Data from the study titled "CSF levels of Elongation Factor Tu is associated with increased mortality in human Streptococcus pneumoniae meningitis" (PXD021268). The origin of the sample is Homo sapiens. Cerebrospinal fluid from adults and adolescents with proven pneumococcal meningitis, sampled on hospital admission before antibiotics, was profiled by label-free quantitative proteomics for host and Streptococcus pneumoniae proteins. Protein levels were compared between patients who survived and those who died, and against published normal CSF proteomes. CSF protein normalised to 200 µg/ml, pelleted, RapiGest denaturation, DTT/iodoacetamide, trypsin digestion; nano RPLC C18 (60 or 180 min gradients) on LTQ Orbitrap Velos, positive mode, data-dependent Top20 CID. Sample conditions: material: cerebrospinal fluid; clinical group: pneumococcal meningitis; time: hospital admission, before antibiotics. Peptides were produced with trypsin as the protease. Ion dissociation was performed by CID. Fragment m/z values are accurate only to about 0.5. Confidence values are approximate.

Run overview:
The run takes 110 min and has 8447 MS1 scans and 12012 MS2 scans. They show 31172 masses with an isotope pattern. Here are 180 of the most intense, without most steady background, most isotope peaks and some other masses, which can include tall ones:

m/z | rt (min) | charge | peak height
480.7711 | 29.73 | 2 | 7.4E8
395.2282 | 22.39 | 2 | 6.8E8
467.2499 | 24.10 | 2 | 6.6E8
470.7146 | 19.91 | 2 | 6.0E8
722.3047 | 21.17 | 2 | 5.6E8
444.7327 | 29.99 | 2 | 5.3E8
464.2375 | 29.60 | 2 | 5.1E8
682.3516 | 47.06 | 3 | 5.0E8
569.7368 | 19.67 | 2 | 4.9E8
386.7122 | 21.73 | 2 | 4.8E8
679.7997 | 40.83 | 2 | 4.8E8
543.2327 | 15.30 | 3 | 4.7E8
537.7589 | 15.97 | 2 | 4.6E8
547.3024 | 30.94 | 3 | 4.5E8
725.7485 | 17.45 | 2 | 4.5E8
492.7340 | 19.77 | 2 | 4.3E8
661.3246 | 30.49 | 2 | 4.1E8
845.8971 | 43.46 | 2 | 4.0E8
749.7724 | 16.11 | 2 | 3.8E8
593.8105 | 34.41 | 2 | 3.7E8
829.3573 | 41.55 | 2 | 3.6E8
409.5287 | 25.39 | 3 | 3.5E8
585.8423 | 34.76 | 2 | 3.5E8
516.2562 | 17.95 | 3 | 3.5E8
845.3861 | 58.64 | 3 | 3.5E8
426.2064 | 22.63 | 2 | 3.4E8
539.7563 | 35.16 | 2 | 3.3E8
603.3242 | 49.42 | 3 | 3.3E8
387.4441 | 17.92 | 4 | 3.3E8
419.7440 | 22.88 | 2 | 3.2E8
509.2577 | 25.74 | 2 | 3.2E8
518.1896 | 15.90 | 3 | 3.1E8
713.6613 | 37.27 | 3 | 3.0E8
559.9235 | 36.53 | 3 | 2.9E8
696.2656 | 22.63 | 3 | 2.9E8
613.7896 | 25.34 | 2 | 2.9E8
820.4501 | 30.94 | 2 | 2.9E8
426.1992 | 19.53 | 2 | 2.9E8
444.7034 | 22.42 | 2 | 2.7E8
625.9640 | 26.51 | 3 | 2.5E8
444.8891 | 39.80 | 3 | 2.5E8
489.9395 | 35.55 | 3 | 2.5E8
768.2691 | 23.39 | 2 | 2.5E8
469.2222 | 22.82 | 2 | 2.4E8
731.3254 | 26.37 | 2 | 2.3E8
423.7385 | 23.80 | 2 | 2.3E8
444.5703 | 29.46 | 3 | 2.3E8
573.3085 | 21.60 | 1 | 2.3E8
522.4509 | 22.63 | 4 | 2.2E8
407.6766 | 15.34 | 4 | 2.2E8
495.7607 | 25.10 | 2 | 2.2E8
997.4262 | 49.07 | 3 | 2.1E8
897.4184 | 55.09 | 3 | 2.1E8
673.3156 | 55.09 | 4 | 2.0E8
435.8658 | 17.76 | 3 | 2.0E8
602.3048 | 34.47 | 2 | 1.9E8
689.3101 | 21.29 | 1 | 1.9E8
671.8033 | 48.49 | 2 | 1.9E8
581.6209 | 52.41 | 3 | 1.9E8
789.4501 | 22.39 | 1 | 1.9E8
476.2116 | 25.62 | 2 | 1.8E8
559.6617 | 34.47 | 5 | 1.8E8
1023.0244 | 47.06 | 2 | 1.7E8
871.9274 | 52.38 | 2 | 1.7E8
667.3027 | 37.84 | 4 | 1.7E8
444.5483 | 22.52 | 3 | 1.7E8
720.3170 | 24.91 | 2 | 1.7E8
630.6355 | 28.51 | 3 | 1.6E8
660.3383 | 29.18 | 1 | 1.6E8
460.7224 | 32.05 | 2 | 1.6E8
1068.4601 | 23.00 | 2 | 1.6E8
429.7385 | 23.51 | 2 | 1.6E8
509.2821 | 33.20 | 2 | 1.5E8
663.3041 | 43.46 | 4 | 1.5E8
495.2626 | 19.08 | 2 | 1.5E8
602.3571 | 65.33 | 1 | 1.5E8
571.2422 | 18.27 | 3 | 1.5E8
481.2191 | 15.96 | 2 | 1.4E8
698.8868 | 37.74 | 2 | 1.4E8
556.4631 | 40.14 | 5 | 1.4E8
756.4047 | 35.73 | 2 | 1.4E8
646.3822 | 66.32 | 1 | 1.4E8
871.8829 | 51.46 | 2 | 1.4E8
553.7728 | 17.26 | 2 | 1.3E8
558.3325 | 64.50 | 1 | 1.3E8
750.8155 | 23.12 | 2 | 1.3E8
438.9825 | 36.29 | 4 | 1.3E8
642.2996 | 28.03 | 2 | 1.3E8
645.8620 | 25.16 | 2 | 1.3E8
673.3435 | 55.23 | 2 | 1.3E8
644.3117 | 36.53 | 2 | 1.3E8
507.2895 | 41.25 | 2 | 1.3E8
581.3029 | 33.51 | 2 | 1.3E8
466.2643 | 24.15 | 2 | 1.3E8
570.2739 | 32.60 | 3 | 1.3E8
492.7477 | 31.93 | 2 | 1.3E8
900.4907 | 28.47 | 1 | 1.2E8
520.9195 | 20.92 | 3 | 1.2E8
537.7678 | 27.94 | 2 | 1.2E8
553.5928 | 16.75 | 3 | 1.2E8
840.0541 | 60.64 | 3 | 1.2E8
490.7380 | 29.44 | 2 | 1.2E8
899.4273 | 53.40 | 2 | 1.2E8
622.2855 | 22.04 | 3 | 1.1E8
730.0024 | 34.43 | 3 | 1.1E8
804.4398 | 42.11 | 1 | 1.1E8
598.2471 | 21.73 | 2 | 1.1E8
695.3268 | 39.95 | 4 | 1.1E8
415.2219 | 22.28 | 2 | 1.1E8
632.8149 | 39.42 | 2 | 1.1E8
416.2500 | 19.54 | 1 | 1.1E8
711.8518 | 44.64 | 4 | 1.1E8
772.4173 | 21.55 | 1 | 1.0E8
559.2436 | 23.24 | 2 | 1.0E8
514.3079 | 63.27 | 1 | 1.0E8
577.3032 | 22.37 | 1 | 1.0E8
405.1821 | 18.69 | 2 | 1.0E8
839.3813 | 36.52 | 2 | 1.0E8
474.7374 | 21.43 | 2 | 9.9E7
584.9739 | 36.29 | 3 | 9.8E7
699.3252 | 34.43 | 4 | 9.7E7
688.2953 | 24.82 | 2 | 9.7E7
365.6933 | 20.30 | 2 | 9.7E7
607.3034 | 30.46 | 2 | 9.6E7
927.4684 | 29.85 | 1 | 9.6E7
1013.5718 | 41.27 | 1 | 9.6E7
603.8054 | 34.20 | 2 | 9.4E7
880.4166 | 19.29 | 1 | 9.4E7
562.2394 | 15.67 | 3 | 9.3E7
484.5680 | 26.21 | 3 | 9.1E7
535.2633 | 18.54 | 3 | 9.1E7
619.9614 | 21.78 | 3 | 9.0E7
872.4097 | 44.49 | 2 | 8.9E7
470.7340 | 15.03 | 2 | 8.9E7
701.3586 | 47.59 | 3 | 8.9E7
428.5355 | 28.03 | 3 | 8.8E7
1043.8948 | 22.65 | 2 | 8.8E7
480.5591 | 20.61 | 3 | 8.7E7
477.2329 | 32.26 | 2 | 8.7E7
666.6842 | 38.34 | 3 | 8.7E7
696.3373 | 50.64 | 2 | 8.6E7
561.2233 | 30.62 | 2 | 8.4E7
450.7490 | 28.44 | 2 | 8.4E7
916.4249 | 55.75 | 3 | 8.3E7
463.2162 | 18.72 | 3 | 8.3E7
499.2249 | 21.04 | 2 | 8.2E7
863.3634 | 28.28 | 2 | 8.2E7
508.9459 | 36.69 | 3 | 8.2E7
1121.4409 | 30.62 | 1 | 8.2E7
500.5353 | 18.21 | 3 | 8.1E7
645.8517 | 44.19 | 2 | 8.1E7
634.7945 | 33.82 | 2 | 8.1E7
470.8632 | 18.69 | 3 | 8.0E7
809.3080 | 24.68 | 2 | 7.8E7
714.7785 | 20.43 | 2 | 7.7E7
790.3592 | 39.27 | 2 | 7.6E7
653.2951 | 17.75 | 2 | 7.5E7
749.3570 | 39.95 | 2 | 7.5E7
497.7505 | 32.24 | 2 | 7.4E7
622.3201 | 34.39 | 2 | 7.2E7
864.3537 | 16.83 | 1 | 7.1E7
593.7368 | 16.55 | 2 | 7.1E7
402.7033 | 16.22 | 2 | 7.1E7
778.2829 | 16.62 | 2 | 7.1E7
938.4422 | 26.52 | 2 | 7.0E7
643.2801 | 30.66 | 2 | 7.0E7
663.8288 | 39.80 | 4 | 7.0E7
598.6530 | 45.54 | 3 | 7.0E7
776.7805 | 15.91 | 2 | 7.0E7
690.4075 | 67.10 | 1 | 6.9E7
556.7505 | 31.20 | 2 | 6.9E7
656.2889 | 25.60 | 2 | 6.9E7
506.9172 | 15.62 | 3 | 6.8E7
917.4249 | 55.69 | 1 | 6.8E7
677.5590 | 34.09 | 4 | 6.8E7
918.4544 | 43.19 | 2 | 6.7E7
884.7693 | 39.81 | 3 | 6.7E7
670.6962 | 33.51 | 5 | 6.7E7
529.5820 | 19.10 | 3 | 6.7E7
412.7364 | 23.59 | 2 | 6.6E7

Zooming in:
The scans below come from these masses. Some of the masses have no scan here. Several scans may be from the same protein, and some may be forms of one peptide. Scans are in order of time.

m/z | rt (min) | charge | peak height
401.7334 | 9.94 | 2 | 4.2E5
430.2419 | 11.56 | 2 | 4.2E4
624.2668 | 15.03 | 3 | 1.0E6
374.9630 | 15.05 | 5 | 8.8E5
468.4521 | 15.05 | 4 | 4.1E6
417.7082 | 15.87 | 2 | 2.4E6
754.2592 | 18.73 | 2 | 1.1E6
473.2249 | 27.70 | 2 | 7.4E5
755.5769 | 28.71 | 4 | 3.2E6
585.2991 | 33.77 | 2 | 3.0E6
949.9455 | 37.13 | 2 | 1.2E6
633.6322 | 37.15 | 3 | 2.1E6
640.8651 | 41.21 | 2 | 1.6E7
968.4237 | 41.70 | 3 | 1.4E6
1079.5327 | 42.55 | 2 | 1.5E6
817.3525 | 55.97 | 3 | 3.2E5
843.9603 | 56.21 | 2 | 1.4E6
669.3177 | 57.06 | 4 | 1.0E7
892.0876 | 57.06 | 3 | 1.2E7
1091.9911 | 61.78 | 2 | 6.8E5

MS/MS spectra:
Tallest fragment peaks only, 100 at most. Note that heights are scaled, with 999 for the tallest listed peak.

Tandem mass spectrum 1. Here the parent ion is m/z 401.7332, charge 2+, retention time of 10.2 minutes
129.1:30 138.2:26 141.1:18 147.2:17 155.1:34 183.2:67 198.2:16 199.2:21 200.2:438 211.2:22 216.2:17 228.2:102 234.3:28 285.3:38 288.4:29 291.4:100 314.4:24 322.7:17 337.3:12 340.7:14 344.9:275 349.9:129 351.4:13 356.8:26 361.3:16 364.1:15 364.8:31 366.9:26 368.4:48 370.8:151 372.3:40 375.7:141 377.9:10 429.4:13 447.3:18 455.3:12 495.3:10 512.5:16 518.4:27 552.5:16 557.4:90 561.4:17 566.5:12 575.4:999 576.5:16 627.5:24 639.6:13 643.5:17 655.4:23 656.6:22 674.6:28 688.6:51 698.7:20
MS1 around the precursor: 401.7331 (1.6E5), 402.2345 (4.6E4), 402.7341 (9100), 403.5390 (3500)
Assignment: NLGKVGSK
Est. probability: 0.99
From: Albumin (ALB, P02768)
Interpreted peaks: a2+ (200.2); b2-NH3+ (211.2); b2+ (228.2); y2+ (234.3); b3+ (285.3); y6++ (288.4); y3+ (291.4); y7++ (344.9); y4-H2O+ (372.3); y5+ (518.4); y6-H2O+ (557.4); y6+ (575.4); y6+ isotope (576.5); y7+ (688.6)

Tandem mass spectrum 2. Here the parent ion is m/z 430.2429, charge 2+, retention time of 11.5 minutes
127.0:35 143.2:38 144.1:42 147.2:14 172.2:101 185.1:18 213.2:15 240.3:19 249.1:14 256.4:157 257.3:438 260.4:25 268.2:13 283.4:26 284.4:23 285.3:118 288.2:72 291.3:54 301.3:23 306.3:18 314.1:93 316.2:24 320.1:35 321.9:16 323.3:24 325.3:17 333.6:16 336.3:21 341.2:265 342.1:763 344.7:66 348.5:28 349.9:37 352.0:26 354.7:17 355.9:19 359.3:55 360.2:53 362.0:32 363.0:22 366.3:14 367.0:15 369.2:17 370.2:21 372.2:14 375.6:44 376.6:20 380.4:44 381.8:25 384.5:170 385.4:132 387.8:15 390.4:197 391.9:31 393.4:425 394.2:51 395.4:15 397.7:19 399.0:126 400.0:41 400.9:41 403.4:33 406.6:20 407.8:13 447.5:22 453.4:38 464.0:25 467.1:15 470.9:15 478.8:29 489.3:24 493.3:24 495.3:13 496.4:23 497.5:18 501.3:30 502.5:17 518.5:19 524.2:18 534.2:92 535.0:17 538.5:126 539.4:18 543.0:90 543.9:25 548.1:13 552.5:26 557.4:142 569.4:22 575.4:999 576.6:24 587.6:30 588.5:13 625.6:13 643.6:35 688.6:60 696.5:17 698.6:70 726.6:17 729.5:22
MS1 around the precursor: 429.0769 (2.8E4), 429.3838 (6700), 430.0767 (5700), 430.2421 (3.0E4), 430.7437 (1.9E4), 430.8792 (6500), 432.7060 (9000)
Compared with scan 1, the neutral mass is about 57.02 Da heavier. The peaks in common include scan 1's y3+, y6+ and y7+. Moved by the same mass: that scan's b2+ to 285.3, b3+ to 342.1.
Assignment: (cam)-NLGKVGSK
Est. probability: 0.90
From: Albumin (ALB, P02768)
Interpreted peaks: a1+ (144.1); b1+ (172.2); a2+ (257.3); b2+ (285.3); y3+ (291.3); a3+ (314.1); b3+ (342.1); y4+ (390.4); y6-H2O+ (557.4); b5+ (569.4); y6+ (575.4); y6+ isotope (576.6); y7+ (688.6)

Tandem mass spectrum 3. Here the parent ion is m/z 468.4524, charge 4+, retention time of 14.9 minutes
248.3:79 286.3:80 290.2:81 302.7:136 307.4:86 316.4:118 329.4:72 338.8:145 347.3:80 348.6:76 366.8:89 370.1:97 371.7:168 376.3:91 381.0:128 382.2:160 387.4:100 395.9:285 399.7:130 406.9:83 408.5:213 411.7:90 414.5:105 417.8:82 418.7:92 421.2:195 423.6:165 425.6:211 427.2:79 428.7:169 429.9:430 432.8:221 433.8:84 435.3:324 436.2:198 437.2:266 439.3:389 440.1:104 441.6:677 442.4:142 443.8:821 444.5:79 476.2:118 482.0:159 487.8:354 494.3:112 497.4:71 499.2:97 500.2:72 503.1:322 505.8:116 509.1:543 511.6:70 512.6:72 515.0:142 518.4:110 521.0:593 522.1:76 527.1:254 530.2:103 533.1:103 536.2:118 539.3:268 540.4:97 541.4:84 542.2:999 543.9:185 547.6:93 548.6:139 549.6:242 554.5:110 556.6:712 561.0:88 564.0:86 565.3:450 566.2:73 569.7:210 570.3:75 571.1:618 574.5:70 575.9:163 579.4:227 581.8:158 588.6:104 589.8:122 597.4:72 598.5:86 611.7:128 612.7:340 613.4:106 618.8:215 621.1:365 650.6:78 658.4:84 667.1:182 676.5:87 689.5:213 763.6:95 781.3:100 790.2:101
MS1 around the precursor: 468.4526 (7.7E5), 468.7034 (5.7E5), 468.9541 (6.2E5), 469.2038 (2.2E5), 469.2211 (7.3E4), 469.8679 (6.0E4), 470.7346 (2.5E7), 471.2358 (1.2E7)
Assignment: C(cam)SVM(ox)HEALHNHYTQK
Est. probability: 0.99
From: Immunoglobulin gamma-1 heavy chain (P0DOX5) (or a close relative)
Interpreted peaks: b2+ (248.3); b3+ (347.3); y3+ (376.3); b4+ (494.3); y12+++ (509.1); y8++ (521.0); y4+ (539.3); y4+ isotope (540.4); y13+++ (542.2); y9++ (556.6); y14+++ (571.1); b10++ (598.5); y10++ (621.1); y5+ (676.5); y11++ (689.5)

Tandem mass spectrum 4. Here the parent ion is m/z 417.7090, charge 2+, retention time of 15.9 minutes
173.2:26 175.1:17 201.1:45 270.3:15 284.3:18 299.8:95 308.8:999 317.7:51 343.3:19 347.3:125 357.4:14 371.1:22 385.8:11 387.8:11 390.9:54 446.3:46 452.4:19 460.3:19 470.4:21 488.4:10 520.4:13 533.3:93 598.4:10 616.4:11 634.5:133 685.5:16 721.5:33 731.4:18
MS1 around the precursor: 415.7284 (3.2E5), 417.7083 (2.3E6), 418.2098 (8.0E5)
Assignment: LSTSVGDR
Est. probability: 0.99
Interpreted peaks: a2+ (173.2); b2+ (201.1); y6-H2O++ (308.8); y6++ (317.7); y3+ (347.3); b4-H2O+ (371.1); y4+ (446.3); b5-H2O+ (470.4); y5+ (533.3); y6+ (634.5); y7+ (721.5)

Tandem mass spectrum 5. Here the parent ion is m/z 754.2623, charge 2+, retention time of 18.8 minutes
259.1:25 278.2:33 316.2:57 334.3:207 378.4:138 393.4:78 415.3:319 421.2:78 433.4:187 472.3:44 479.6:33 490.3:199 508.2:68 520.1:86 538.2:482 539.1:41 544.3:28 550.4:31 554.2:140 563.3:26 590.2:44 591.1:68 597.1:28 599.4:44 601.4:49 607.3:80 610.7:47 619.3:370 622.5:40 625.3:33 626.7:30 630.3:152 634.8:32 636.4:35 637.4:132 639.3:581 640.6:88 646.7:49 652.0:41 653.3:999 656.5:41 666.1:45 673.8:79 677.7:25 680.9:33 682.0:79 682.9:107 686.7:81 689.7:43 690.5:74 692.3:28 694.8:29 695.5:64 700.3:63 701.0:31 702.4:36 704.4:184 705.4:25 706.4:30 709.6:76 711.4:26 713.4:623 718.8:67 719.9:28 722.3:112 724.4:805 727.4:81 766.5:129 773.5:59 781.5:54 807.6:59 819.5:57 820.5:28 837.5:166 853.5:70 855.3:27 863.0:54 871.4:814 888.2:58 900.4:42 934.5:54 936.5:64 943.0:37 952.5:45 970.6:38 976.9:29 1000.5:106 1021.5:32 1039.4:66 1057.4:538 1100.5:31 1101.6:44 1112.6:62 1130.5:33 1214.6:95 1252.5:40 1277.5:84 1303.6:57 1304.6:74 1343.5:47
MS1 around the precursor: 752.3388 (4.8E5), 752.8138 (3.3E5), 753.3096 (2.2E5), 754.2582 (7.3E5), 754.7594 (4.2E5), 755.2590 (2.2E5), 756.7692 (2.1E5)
Assignment: no peptide assigned

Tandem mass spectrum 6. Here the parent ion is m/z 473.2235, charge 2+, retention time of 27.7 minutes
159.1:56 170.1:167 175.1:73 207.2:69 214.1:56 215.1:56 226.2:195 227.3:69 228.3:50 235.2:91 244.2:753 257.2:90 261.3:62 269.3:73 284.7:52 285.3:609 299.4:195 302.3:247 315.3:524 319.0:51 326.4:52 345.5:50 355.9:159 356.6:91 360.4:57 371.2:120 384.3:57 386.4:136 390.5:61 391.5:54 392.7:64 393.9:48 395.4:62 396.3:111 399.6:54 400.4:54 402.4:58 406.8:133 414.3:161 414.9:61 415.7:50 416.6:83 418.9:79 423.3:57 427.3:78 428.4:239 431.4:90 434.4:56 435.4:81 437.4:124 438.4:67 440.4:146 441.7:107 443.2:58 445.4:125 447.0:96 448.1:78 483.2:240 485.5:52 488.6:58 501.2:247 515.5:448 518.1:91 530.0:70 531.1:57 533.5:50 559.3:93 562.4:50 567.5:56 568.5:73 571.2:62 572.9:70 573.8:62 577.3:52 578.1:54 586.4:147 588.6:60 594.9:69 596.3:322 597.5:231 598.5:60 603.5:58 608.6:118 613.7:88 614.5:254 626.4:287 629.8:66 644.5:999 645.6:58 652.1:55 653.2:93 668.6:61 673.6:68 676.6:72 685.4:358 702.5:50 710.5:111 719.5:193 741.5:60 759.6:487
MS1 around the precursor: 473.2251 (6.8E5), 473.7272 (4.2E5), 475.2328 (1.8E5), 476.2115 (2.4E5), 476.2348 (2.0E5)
Assignment: WDESLAPK
Est. probability: 0.99
From: Neutrophil defensin 3 (DEFA3, P59666) (or a close relative)
Interpreted peaks: y2-H2O+ (226.2); y2+ (244.2); b2+ (302.3); y3+ (315.3); y4+ (428.4); y5+ (515.5); y6-H2O+ (626.4); y6+ (644.5); y6+ isotope (645.6); y7-H2O+ (741.5); y7+ (759.6)

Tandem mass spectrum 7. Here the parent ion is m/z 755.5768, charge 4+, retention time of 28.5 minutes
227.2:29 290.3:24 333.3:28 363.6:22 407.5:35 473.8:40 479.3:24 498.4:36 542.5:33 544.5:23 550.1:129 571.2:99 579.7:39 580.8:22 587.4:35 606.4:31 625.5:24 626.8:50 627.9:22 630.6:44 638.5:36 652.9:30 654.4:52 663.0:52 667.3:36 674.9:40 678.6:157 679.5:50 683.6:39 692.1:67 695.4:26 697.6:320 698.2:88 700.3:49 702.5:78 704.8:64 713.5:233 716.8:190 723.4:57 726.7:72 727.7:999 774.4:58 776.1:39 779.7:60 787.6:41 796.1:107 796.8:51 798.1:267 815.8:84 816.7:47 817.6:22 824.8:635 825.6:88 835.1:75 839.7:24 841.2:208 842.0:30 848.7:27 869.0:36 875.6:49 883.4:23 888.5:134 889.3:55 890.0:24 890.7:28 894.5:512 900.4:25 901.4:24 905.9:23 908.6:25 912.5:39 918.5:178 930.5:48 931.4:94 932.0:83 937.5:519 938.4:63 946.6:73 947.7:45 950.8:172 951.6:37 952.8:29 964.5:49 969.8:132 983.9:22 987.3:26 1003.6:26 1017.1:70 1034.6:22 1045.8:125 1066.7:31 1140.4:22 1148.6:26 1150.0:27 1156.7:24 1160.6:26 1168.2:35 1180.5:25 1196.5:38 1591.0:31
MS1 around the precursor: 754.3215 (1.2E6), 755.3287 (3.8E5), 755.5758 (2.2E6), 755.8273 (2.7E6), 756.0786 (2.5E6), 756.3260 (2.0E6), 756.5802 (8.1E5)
Assignment: LPEC(cam)EADDGC(cam)PKPPEIAH(cam)GYVEHSVR
Est. probability: 0.65
Other candidates: something else 0.35
From: Haptoglobin (HP, P00738), if the peptide is right
Interpreted peaks: y4+ (498.4); y14+++ (550.1); y9++ (571.2); y17+++ (678.6); y18+++ (697.6); b6+ (700.3); y12++ (727.7); y13++ (776.1); y14++ (824.8); y22+++ (841.2); y15++ (888.5); y23+++ (894.5); b17-H2O++ or y24-H2O+++ (931.4); y8+ (946.6); y8+ isotope (947.7); y25+++ (969.8); b9+ (987.3); y17++ (1017.1); y18++ (1045.8); y9+ (1140.4); y20++ (1160.6)

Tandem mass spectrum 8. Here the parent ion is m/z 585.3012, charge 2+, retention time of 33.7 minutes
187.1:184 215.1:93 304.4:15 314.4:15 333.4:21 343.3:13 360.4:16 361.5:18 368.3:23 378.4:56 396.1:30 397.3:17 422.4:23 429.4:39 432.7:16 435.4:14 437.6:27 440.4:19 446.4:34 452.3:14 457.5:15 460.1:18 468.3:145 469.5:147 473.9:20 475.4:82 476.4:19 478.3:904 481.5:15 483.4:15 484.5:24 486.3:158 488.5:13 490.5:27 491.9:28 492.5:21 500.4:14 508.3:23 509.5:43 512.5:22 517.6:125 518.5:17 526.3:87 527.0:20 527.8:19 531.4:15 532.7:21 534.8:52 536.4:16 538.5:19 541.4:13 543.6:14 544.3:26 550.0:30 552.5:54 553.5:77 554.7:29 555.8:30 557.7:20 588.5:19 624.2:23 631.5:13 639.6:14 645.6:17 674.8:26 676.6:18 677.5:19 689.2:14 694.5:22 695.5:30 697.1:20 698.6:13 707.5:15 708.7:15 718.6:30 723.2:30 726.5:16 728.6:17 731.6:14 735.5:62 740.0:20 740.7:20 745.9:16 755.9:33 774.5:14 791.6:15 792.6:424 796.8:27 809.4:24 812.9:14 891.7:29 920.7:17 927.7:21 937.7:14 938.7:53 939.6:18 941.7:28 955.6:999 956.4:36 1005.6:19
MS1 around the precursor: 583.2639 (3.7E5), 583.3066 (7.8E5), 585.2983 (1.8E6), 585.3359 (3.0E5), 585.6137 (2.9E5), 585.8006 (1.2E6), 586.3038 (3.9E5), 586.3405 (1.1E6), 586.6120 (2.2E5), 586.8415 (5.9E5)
Assignment: TLYGM(ox)LNTLK
Est. probability: 0.99
From: Chitinase-3-like protein 1 (CHI3L1, P36222)
Interpreted peaks: a2+ (187.1); b2+ (215.1); b3+ (378.4); y8-H2O++ (469.5); y4+ (475.4); y4+ isotope (476.4); y8++ (478.3); b6+ (695.5); y6+ (735.5); y7+ (792.6); b7+ (809.4); y8-NH3+ (938.7); y8-NH3+ isotope (939.6); y8+ (955.6)

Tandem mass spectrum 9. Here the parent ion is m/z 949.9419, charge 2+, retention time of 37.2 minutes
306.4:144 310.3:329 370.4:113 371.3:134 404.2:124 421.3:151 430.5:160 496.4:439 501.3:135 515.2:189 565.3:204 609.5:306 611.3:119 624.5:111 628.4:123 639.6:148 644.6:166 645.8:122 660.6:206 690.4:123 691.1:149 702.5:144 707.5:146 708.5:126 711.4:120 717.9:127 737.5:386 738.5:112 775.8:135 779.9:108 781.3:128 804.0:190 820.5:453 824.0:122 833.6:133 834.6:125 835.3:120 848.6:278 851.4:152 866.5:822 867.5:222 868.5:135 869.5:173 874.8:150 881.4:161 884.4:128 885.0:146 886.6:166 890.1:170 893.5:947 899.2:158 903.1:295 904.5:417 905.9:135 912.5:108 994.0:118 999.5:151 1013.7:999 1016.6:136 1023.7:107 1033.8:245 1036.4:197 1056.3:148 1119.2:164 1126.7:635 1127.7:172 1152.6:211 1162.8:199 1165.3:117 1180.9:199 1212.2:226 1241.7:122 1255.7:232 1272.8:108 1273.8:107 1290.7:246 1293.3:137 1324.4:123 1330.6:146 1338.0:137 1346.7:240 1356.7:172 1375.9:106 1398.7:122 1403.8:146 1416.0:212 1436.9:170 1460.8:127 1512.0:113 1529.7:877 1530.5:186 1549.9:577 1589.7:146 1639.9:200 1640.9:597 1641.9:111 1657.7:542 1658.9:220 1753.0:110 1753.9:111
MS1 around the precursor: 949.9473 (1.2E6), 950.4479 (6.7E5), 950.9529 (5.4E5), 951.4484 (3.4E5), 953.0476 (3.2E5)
Assignment: IKQNC(cam)ELFEQLGEYK
Est. probability: 0.99
From: Albumin (ALB, P02768)
Interpreted peaks: y2+ (310.3); b3+ (370.4); y4+ (496.4); y5+ (609.5); b5+ (644.6); y6+ (737.5); y6+ isotope (738.5); y13-H2O++ (820.5); y7-H2O+ (848.6); y7+ (866.5); y7+ isotope (867.5); b7+ (886.6); y14++ (893.5); y8+ (1013.7); b8-NH3+ (1016.6); b8+ (1033.8); y9+ (1126.7); y9+ isotope (1127.7); b9+ (1162.8); y10+ (1255.7); b10-H2O+ (1272.8); b10+ (1290.7); a11+ (1375.9); y11-NH3+ (1398.7); b11+ (1403.8); b12+ (1460.8); y12+ (1529.7); y12+ isotope (1530.5); y13-H2O+ (1639.9); y13-NH3+ (1640.9); y13-NH3+ isotope (1641.9); y13+ (1657.7); y13+ isotope (1658.9); b14+ (1753.0); b14+ isotope (1753.9)

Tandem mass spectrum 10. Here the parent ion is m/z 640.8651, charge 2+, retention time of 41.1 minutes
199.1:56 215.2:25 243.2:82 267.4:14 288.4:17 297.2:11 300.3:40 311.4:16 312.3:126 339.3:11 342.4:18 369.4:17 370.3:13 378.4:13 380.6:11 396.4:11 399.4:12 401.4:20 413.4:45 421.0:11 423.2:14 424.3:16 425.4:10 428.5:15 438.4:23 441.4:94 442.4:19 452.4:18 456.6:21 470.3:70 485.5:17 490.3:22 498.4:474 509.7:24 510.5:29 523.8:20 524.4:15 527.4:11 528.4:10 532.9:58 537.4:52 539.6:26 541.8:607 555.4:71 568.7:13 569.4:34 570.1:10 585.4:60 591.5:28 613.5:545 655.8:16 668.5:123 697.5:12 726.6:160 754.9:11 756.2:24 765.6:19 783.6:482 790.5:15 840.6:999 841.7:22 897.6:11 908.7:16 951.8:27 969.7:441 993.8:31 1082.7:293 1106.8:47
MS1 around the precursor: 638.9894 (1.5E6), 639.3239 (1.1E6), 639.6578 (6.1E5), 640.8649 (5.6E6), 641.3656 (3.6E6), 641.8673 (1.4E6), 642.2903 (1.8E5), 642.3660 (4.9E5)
Assignment: VVLEGGIDPILR
Est. probability: 0.99
From: Myeloperoxidase (MPO, P05164)
Interpreted peaks: b2+ (199.1); b3+ (312.3); a4+ (413.4); b4+ (441.4); b4+ isotope (442.4); a5+ (470.3); y4+ or b5+ (498.4); y10-H2O++ (532.9); b6-H2O+ (537.4); y10++ (541.8); b6+ (555.4); y11++ (591.5); y5+ (613.5); b7+ (668.5); y6+ (726.6); y7+ (783.6); y8+ (840.6); y8+ isotope (841.7); y9-H2O+ (951.8); y9+ (969.7); b10+ (993.8); y10+ (1082.7); b11+ (1106.8)

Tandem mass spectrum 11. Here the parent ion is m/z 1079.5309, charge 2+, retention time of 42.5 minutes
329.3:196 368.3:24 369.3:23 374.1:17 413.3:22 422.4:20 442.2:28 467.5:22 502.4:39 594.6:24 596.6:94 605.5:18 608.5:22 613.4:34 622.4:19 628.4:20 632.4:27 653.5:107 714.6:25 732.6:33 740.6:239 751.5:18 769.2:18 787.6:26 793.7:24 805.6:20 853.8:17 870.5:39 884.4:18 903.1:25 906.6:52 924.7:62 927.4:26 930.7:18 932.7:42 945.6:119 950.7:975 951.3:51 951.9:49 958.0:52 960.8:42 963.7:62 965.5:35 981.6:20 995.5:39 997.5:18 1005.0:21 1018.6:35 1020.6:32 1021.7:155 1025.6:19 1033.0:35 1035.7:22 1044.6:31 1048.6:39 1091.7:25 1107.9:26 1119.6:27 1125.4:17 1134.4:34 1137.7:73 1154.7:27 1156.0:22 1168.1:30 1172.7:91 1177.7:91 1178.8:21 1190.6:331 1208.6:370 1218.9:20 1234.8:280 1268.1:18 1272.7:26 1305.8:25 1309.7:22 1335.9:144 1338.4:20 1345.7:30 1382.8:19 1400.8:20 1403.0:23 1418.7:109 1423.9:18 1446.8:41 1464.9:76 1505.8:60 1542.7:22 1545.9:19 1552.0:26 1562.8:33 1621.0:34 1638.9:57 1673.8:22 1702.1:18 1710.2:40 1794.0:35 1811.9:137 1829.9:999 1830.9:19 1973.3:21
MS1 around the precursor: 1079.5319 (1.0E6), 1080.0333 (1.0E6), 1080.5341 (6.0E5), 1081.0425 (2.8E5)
Assignment: SFTLASSETGVGAPISGPGIPGR
Est. probability: 0.98
From: Chitinase-3-like protein 1 (CHI3L1, P36222)
Interpreted peaks: y3+ (329.3); y4+ (442.2); b5-H2O+ (502.4); y6+ (596.6); y7+ (653.5); y8+ (740.6); b8-H2O+ (805.6); b9-H2O+ (906.6); b9+ (924.7); y10-H2O+ (932.7); y10+ (950.7); b10-H2O+ (963.7); b10+ (981.6); y11+ (1021.7); b12-H2O+ (1119.6); b12+ (1137.7); y13+ (1177.7); y13+ isotope (1178.8); b13-H2O+ (1190.6); b13+ (1208.6); y14+ (1234.8); b14+ (1305.8); y15+ (1335.9); b15-H2O+ (1400.8); b15+ (1418.7); y16-H2O+ (1446.8); y16+ (1464.9); b16+ (1505.8); y17+ (1552.0); b17+ (1562.8); y18-H2O+ (1621.0); y18+ (1638.9); b20-H2O+ (1811.9); b20+ (1829.9); b20+ isotope (1830.9)

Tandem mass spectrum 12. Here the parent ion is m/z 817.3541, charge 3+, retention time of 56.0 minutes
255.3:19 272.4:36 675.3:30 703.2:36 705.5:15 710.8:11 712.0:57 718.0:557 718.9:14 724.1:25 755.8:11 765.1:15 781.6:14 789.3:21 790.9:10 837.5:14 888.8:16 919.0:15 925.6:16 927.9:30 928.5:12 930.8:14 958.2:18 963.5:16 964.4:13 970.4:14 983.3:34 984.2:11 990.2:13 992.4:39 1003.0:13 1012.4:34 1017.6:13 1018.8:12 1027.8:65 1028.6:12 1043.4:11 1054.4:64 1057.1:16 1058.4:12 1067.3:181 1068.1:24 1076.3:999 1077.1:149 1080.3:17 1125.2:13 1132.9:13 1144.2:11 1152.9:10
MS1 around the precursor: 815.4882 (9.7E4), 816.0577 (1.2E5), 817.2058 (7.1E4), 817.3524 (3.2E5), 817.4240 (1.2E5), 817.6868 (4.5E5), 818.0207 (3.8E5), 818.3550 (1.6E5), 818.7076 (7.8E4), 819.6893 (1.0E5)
Assignment: no reliable match

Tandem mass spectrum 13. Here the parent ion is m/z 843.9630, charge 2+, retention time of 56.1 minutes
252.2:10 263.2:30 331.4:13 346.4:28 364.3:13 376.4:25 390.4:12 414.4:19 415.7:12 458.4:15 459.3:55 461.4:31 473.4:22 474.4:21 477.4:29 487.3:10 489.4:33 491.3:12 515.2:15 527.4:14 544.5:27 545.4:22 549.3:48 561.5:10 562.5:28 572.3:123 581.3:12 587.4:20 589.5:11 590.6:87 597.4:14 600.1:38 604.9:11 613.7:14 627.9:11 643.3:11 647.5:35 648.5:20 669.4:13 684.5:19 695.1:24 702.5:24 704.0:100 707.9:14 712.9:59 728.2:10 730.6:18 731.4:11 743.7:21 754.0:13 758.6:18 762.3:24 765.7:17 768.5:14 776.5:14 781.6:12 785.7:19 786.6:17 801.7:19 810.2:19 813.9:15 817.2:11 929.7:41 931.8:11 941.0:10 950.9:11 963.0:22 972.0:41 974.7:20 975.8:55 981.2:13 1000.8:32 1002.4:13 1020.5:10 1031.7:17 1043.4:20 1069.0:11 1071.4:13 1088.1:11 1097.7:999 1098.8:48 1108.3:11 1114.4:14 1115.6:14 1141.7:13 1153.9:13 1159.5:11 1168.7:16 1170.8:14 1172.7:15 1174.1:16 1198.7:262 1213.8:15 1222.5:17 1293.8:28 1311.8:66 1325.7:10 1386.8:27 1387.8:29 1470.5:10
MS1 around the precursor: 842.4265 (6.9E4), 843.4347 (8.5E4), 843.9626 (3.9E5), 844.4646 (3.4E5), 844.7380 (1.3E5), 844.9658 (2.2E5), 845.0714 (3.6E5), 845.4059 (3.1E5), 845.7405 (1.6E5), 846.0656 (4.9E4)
Assignment: VYLLTPAVQDLWLR
Est. probability: 0.99
From: Immunoglobulin delta heavy chain (P0DOX3) (or a close relative)
Interpreted peaks: b2+ (263.2); b3+ (376.4); a4+ (461.4); b4+ (489.4); y9++ (549.3); a5+ (562.5); b5-H2O+ (572.3); b5+ (590.6); y10++ (600.1); y5+ (702.5); y12-H2O++ (704.0); y12++ (712.9); y7+ (929.7); y8+ (1000.8); y9+ (1097.7); y9+ isotope (1098.8); y10+ (1198.7); y11-H2O+ (1293.8); y11+ (1311.8)

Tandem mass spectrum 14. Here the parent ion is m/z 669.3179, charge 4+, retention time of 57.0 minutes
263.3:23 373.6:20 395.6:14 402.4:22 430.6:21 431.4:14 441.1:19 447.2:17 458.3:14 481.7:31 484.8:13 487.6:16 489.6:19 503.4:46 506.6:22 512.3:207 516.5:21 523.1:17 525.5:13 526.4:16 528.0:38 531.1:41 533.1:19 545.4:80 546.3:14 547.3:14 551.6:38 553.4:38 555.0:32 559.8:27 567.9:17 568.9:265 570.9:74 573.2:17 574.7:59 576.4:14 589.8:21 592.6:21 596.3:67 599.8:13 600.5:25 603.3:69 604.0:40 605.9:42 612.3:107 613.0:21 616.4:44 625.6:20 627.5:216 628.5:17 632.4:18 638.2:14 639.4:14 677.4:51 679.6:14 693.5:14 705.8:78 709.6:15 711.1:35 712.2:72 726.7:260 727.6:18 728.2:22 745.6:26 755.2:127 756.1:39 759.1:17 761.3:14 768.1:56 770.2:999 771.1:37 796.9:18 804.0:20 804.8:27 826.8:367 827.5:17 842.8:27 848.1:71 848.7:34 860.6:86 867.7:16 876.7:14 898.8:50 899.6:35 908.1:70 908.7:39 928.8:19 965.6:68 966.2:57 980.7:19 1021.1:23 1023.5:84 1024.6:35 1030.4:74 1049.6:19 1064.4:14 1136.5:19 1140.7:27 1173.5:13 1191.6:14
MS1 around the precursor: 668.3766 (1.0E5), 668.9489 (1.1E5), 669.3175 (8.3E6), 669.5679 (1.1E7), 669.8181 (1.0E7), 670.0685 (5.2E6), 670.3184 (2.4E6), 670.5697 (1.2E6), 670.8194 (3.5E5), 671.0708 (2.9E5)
Assignment: RMPC(cam)AEDYLSVVLNQLC(cam)VLHEK
Est. probability: 0.99
From: Albumin (ALB, P02768)
Interpreted peaks: b8++ (512.3); b4+ (545.4); b4+ isotope (546.3); b9++ (568.9); b10++ (612.3); b5+ (616.4); y5+ (625.6); y10++ (627.5); y12++ (726.7); b6+ (745.6); b13++ (768.1); y13++ (770.2); y14++ (826.8); b7+ (860.6); y7+ (898.8); y7+ isotope (899.6); b8+ (1023.5); b8+ isotope (1024.6); y17++ (1030.4); y9+ (1140.7)

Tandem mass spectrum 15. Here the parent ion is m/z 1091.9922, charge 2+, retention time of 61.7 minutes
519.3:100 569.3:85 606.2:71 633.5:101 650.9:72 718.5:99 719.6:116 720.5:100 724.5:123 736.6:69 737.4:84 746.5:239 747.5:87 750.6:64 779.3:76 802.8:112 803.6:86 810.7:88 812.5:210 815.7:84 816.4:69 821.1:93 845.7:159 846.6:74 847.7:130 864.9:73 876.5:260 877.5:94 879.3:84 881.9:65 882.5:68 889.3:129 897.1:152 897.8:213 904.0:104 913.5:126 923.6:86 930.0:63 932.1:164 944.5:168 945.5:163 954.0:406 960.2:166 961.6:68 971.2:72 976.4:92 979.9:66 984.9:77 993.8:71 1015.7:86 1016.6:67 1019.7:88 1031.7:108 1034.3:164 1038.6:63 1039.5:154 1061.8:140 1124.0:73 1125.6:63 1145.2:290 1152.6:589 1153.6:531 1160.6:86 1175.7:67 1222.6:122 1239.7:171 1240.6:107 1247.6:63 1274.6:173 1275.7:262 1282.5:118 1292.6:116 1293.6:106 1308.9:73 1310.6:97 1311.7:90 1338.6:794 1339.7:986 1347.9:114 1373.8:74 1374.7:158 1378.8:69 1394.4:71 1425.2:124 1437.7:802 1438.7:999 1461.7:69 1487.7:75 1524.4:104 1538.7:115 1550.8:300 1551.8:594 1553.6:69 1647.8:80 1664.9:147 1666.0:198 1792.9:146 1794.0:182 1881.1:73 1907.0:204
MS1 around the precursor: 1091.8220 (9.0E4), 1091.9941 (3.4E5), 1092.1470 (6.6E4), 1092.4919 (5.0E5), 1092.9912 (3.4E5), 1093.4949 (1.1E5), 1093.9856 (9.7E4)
Assignment: RM(ox)PC(cam)AEDYLSVVLNQLC(cam)V
Est. probability: 0.98
From: Albumin (ALB, P02768)
Interpreted peaks: y4+ (519.3); b12++ (719.6); y6+ (746.5); y6+ isotope (747.5); y7+ (845.7); y7+ isotope (846.6); b7+ (876.5); b7+ isotope (877.5); y8+ (944.5); b16++ (954.0); y9+ (1031.7); b8+ (1039.5); b9+ (1152.6); b9+ isotope (1153.6); b10-NH3+ (1222.6); b10+ (1239.7); b10+ isotope (1240.6); a11+ (1310.6); b11+ (1338.6); b12+ (1437.7); b13+ (1550.8); y13+ (1551.8); b14-NH3+ (1647.8); b14+ (1664.9); b15+ (1792.9); b15+ isotope (1794.0)

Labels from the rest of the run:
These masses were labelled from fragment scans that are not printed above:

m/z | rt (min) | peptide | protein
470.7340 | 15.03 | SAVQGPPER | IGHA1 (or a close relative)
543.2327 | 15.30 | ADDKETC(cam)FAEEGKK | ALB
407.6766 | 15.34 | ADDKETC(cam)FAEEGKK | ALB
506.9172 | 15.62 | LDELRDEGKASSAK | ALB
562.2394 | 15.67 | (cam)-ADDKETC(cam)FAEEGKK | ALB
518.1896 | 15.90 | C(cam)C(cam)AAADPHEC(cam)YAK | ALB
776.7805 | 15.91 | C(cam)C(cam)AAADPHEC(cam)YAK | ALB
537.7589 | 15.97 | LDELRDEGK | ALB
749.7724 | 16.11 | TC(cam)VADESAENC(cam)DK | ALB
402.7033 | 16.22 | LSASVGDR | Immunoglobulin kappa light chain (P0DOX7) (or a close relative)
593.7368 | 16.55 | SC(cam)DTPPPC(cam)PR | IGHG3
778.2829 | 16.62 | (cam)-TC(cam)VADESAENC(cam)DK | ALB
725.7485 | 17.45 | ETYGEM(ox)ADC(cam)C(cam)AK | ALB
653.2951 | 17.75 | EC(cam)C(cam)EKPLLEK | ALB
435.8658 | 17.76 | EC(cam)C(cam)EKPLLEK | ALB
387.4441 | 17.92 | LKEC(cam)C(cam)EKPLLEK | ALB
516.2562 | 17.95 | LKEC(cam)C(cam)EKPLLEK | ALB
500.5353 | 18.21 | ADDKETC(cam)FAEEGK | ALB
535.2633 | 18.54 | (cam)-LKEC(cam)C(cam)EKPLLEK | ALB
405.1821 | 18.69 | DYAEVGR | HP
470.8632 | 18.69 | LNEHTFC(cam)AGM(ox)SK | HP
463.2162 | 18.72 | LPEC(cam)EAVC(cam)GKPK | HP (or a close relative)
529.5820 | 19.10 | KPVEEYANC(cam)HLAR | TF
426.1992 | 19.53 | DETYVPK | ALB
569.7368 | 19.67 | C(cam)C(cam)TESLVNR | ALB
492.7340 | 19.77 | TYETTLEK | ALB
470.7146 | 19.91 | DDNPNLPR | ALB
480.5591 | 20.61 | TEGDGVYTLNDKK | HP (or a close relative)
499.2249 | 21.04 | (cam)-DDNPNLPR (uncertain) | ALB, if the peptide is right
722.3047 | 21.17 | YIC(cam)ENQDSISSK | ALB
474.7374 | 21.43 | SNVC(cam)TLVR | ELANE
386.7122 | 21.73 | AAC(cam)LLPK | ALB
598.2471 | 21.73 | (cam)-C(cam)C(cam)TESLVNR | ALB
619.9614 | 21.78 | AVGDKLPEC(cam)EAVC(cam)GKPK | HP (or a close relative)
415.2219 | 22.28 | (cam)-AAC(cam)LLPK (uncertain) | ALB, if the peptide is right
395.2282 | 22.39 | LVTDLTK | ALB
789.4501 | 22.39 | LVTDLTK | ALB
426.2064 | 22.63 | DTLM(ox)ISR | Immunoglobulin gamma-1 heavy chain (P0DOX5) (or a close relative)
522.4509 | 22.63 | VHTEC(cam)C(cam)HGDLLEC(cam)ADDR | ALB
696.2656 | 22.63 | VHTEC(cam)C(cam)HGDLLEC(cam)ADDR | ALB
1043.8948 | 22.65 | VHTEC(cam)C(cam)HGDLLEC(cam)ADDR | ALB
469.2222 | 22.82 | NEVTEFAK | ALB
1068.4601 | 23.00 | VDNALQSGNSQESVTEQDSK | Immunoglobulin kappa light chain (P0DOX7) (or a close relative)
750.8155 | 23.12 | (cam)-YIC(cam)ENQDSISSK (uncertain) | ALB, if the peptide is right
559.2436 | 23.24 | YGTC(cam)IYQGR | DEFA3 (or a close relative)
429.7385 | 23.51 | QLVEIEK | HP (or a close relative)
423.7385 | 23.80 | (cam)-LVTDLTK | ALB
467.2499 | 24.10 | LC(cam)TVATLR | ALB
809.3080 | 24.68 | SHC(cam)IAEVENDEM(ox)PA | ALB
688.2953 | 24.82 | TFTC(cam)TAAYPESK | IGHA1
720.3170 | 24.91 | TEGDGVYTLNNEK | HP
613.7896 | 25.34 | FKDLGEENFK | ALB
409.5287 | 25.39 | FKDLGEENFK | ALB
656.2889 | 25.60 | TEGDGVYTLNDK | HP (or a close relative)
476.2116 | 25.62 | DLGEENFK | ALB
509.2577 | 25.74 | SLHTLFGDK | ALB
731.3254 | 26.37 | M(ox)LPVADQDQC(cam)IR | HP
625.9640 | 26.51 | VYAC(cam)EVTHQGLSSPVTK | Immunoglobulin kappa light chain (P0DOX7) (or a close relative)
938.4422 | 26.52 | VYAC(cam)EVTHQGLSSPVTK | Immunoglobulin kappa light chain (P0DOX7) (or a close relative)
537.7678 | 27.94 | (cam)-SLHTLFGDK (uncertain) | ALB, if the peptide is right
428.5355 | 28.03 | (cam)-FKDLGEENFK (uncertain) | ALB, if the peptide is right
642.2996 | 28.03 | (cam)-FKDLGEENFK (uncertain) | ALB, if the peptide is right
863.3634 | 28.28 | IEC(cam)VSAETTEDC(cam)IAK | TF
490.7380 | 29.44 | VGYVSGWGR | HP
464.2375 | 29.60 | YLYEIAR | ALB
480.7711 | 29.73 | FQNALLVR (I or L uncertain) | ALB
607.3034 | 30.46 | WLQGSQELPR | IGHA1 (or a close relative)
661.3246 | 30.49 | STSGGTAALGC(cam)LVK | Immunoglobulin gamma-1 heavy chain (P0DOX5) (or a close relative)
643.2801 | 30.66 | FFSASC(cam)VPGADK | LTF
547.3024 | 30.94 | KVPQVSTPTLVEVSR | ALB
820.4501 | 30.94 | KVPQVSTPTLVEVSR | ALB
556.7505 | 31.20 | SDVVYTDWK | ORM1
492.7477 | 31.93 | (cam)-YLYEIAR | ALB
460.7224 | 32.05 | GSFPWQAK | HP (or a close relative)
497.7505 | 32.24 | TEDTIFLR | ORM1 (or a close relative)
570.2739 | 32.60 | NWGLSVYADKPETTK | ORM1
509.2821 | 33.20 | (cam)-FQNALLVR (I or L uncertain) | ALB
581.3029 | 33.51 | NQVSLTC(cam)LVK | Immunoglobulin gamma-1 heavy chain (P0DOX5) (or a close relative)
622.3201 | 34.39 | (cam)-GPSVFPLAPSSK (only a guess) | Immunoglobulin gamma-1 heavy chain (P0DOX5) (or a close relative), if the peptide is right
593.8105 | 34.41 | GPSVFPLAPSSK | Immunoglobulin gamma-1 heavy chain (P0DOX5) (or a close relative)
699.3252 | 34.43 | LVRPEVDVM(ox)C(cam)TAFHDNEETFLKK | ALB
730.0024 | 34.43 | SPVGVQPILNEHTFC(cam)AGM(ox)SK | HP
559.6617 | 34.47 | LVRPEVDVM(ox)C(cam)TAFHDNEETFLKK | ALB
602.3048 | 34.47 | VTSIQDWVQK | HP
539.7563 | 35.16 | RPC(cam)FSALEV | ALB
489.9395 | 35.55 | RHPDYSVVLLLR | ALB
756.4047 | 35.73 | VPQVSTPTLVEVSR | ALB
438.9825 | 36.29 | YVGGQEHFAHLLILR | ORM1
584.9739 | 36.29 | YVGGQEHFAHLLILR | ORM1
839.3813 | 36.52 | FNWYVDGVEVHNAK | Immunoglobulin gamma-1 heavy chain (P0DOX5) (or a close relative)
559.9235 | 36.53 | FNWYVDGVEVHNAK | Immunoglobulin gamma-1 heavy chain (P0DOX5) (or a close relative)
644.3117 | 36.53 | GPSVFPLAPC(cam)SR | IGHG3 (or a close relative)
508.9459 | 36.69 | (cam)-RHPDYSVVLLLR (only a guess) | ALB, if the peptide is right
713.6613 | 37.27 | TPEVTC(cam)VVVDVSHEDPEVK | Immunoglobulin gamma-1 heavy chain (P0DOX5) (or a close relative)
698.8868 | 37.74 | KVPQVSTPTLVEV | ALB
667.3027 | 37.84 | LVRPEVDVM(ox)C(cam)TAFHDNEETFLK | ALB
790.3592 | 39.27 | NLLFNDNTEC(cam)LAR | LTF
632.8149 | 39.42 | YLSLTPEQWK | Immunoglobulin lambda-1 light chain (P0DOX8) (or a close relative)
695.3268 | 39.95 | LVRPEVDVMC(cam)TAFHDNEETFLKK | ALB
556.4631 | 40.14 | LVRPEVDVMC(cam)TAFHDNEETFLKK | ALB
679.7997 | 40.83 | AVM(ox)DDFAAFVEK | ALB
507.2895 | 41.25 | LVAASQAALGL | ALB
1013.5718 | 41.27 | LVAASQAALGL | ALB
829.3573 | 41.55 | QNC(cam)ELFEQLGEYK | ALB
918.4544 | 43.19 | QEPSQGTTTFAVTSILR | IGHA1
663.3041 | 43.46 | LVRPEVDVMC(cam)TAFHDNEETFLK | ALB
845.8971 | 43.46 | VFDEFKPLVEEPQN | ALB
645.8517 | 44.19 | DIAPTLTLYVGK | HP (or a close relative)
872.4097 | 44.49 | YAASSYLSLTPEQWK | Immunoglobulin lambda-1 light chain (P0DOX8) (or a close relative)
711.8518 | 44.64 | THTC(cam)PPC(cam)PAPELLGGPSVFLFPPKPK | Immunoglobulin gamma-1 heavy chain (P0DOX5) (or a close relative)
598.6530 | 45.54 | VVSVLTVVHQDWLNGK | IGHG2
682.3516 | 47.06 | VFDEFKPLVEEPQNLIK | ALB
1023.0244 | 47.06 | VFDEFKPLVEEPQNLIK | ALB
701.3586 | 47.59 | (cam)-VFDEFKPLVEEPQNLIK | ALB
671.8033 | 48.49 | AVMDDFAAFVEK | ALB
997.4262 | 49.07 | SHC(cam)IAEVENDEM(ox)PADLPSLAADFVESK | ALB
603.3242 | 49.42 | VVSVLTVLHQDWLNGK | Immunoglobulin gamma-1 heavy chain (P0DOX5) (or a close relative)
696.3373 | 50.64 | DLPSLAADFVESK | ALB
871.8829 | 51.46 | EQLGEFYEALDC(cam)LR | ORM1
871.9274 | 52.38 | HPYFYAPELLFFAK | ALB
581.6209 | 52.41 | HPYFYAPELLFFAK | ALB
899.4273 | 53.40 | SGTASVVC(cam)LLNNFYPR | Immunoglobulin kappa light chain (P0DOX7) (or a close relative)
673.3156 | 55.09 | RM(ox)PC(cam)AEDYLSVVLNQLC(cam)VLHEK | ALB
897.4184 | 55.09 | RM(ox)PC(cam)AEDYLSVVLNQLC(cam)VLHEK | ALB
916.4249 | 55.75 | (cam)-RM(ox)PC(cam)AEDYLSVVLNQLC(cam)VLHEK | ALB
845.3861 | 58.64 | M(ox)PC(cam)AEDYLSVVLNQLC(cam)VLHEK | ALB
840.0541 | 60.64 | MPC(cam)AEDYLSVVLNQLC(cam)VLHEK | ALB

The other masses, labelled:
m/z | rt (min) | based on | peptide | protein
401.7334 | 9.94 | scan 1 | NLGKVGSK | ALB
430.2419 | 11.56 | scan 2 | (cam)-NLGKVGSK | ALB
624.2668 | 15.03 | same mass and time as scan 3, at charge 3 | C(cam)SVM(ox)HEALHNHYTQK | Immunoglobulin gamma-1 heavy chain (P0DOX5) (or a close relative)
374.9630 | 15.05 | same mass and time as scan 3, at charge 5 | C(cam)SVM(ox)HEALHNHYTQK | Immunoglobulin gamma-1 heavy chain (P0DOX5) (or a close relative)
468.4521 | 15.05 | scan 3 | C(cam)SVM(ox)HEALHNHYTQK | Immunoglobulin gamma-1 heavy chain (P0DOX5) (or a close relative)
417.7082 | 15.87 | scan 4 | LSTSVGDR | -
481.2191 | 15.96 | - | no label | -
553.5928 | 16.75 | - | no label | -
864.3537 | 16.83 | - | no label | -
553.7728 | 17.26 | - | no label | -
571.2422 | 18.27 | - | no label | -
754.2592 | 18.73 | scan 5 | no label | -
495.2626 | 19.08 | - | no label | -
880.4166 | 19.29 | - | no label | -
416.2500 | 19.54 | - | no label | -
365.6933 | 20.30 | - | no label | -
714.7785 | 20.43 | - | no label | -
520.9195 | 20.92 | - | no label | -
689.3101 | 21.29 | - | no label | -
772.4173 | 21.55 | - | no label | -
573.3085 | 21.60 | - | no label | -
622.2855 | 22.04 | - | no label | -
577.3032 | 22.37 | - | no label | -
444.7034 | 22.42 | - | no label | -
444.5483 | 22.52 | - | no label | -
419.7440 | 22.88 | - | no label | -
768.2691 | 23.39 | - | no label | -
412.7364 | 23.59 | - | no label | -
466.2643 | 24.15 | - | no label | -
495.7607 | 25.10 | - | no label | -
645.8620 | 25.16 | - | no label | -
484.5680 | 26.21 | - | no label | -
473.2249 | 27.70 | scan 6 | WDESLAPK | DEFA3 (or a close relative)
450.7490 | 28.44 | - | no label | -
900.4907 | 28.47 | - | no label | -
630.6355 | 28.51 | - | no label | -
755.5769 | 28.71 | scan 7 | LPEC(cam)EADDGC(cam)PKPPEIAH(cam)GYVEHSVR (uncertain) | HP, if the peptide is right
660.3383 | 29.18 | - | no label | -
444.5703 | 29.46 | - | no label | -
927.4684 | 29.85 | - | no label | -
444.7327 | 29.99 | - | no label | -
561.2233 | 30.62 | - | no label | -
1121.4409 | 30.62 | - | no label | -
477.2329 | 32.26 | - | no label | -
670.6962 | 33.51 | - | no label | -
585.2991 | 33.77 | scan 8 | TLYGM(ox)LNTLK | CHI3L1
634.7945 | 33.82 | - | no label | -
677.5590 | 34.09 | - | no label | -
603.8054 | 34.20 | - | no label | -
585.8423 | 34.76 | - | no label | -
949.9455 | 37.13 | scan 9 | IKQNC(cam)ELFEQLGEYK | ALB
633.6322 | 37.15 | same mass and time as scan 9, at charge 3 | IKQNC(cam)ELFEQLGEYK | ALB
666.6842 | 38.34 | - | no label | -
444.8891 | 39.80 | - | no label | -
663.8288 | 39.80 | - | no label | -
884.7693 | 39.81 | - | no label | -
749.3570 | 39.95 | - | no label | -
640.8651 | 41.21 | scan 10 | VVLEGGIDPILR | MPO
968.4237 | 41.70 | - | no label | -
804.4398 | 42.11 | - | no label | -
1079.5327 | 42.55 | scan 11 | SFTLASSETGVGAPISGPGIPGR | CHI3L1
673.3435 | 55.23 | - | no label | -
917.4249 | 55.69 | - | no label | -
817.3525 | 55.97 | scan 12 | no label | -
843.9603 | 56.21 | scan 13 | VYLLTPAVQDLWLR | Immunoglobulin delta heavy chain (P0DOX3) (or a close relative)
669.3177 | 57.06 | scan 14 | RMPC(cam)AEDYLSVVLNQLC(cam)VLHEK | ALB
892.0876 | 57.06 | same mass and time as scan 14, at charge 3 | RMPC(cam)AEDYLSVVLNQLC(cam)VLHEK | ALB
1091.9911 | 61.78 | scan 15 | RM(ox)PC(cam)AEDYLSVVLNQLC(cam)V | ALB
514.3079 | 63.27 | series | probably an ethoxylated polymer, in a series with steps of C2H4O | -
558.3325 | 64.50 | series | probably an ethoxylated polymer, in a series with steps of C2H4O | -
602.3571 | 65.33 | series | probably an ethoxylated polymer, in a series with steps of C2H4O | -
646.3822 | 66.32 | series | probably an ethoxylated polymer, in a series with steps of C2H4O | -
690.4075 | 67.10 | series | probably an ethoxylated polymer, in a series with steps of C2H4O | -

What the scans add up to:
- Scans 1, 2, 9, 14 and 15: 4 peptides of Albumin (ALB, P02768). These scans cover residues 412-426, 453-460 and 469-490 of its 609 residues.
- Scans 8 and 11: 2 peptides of Chitinase-3-like protein 1 (CHI3L1, P36222). These scans cover residues 75-84 and 264-286 of its 383 residues.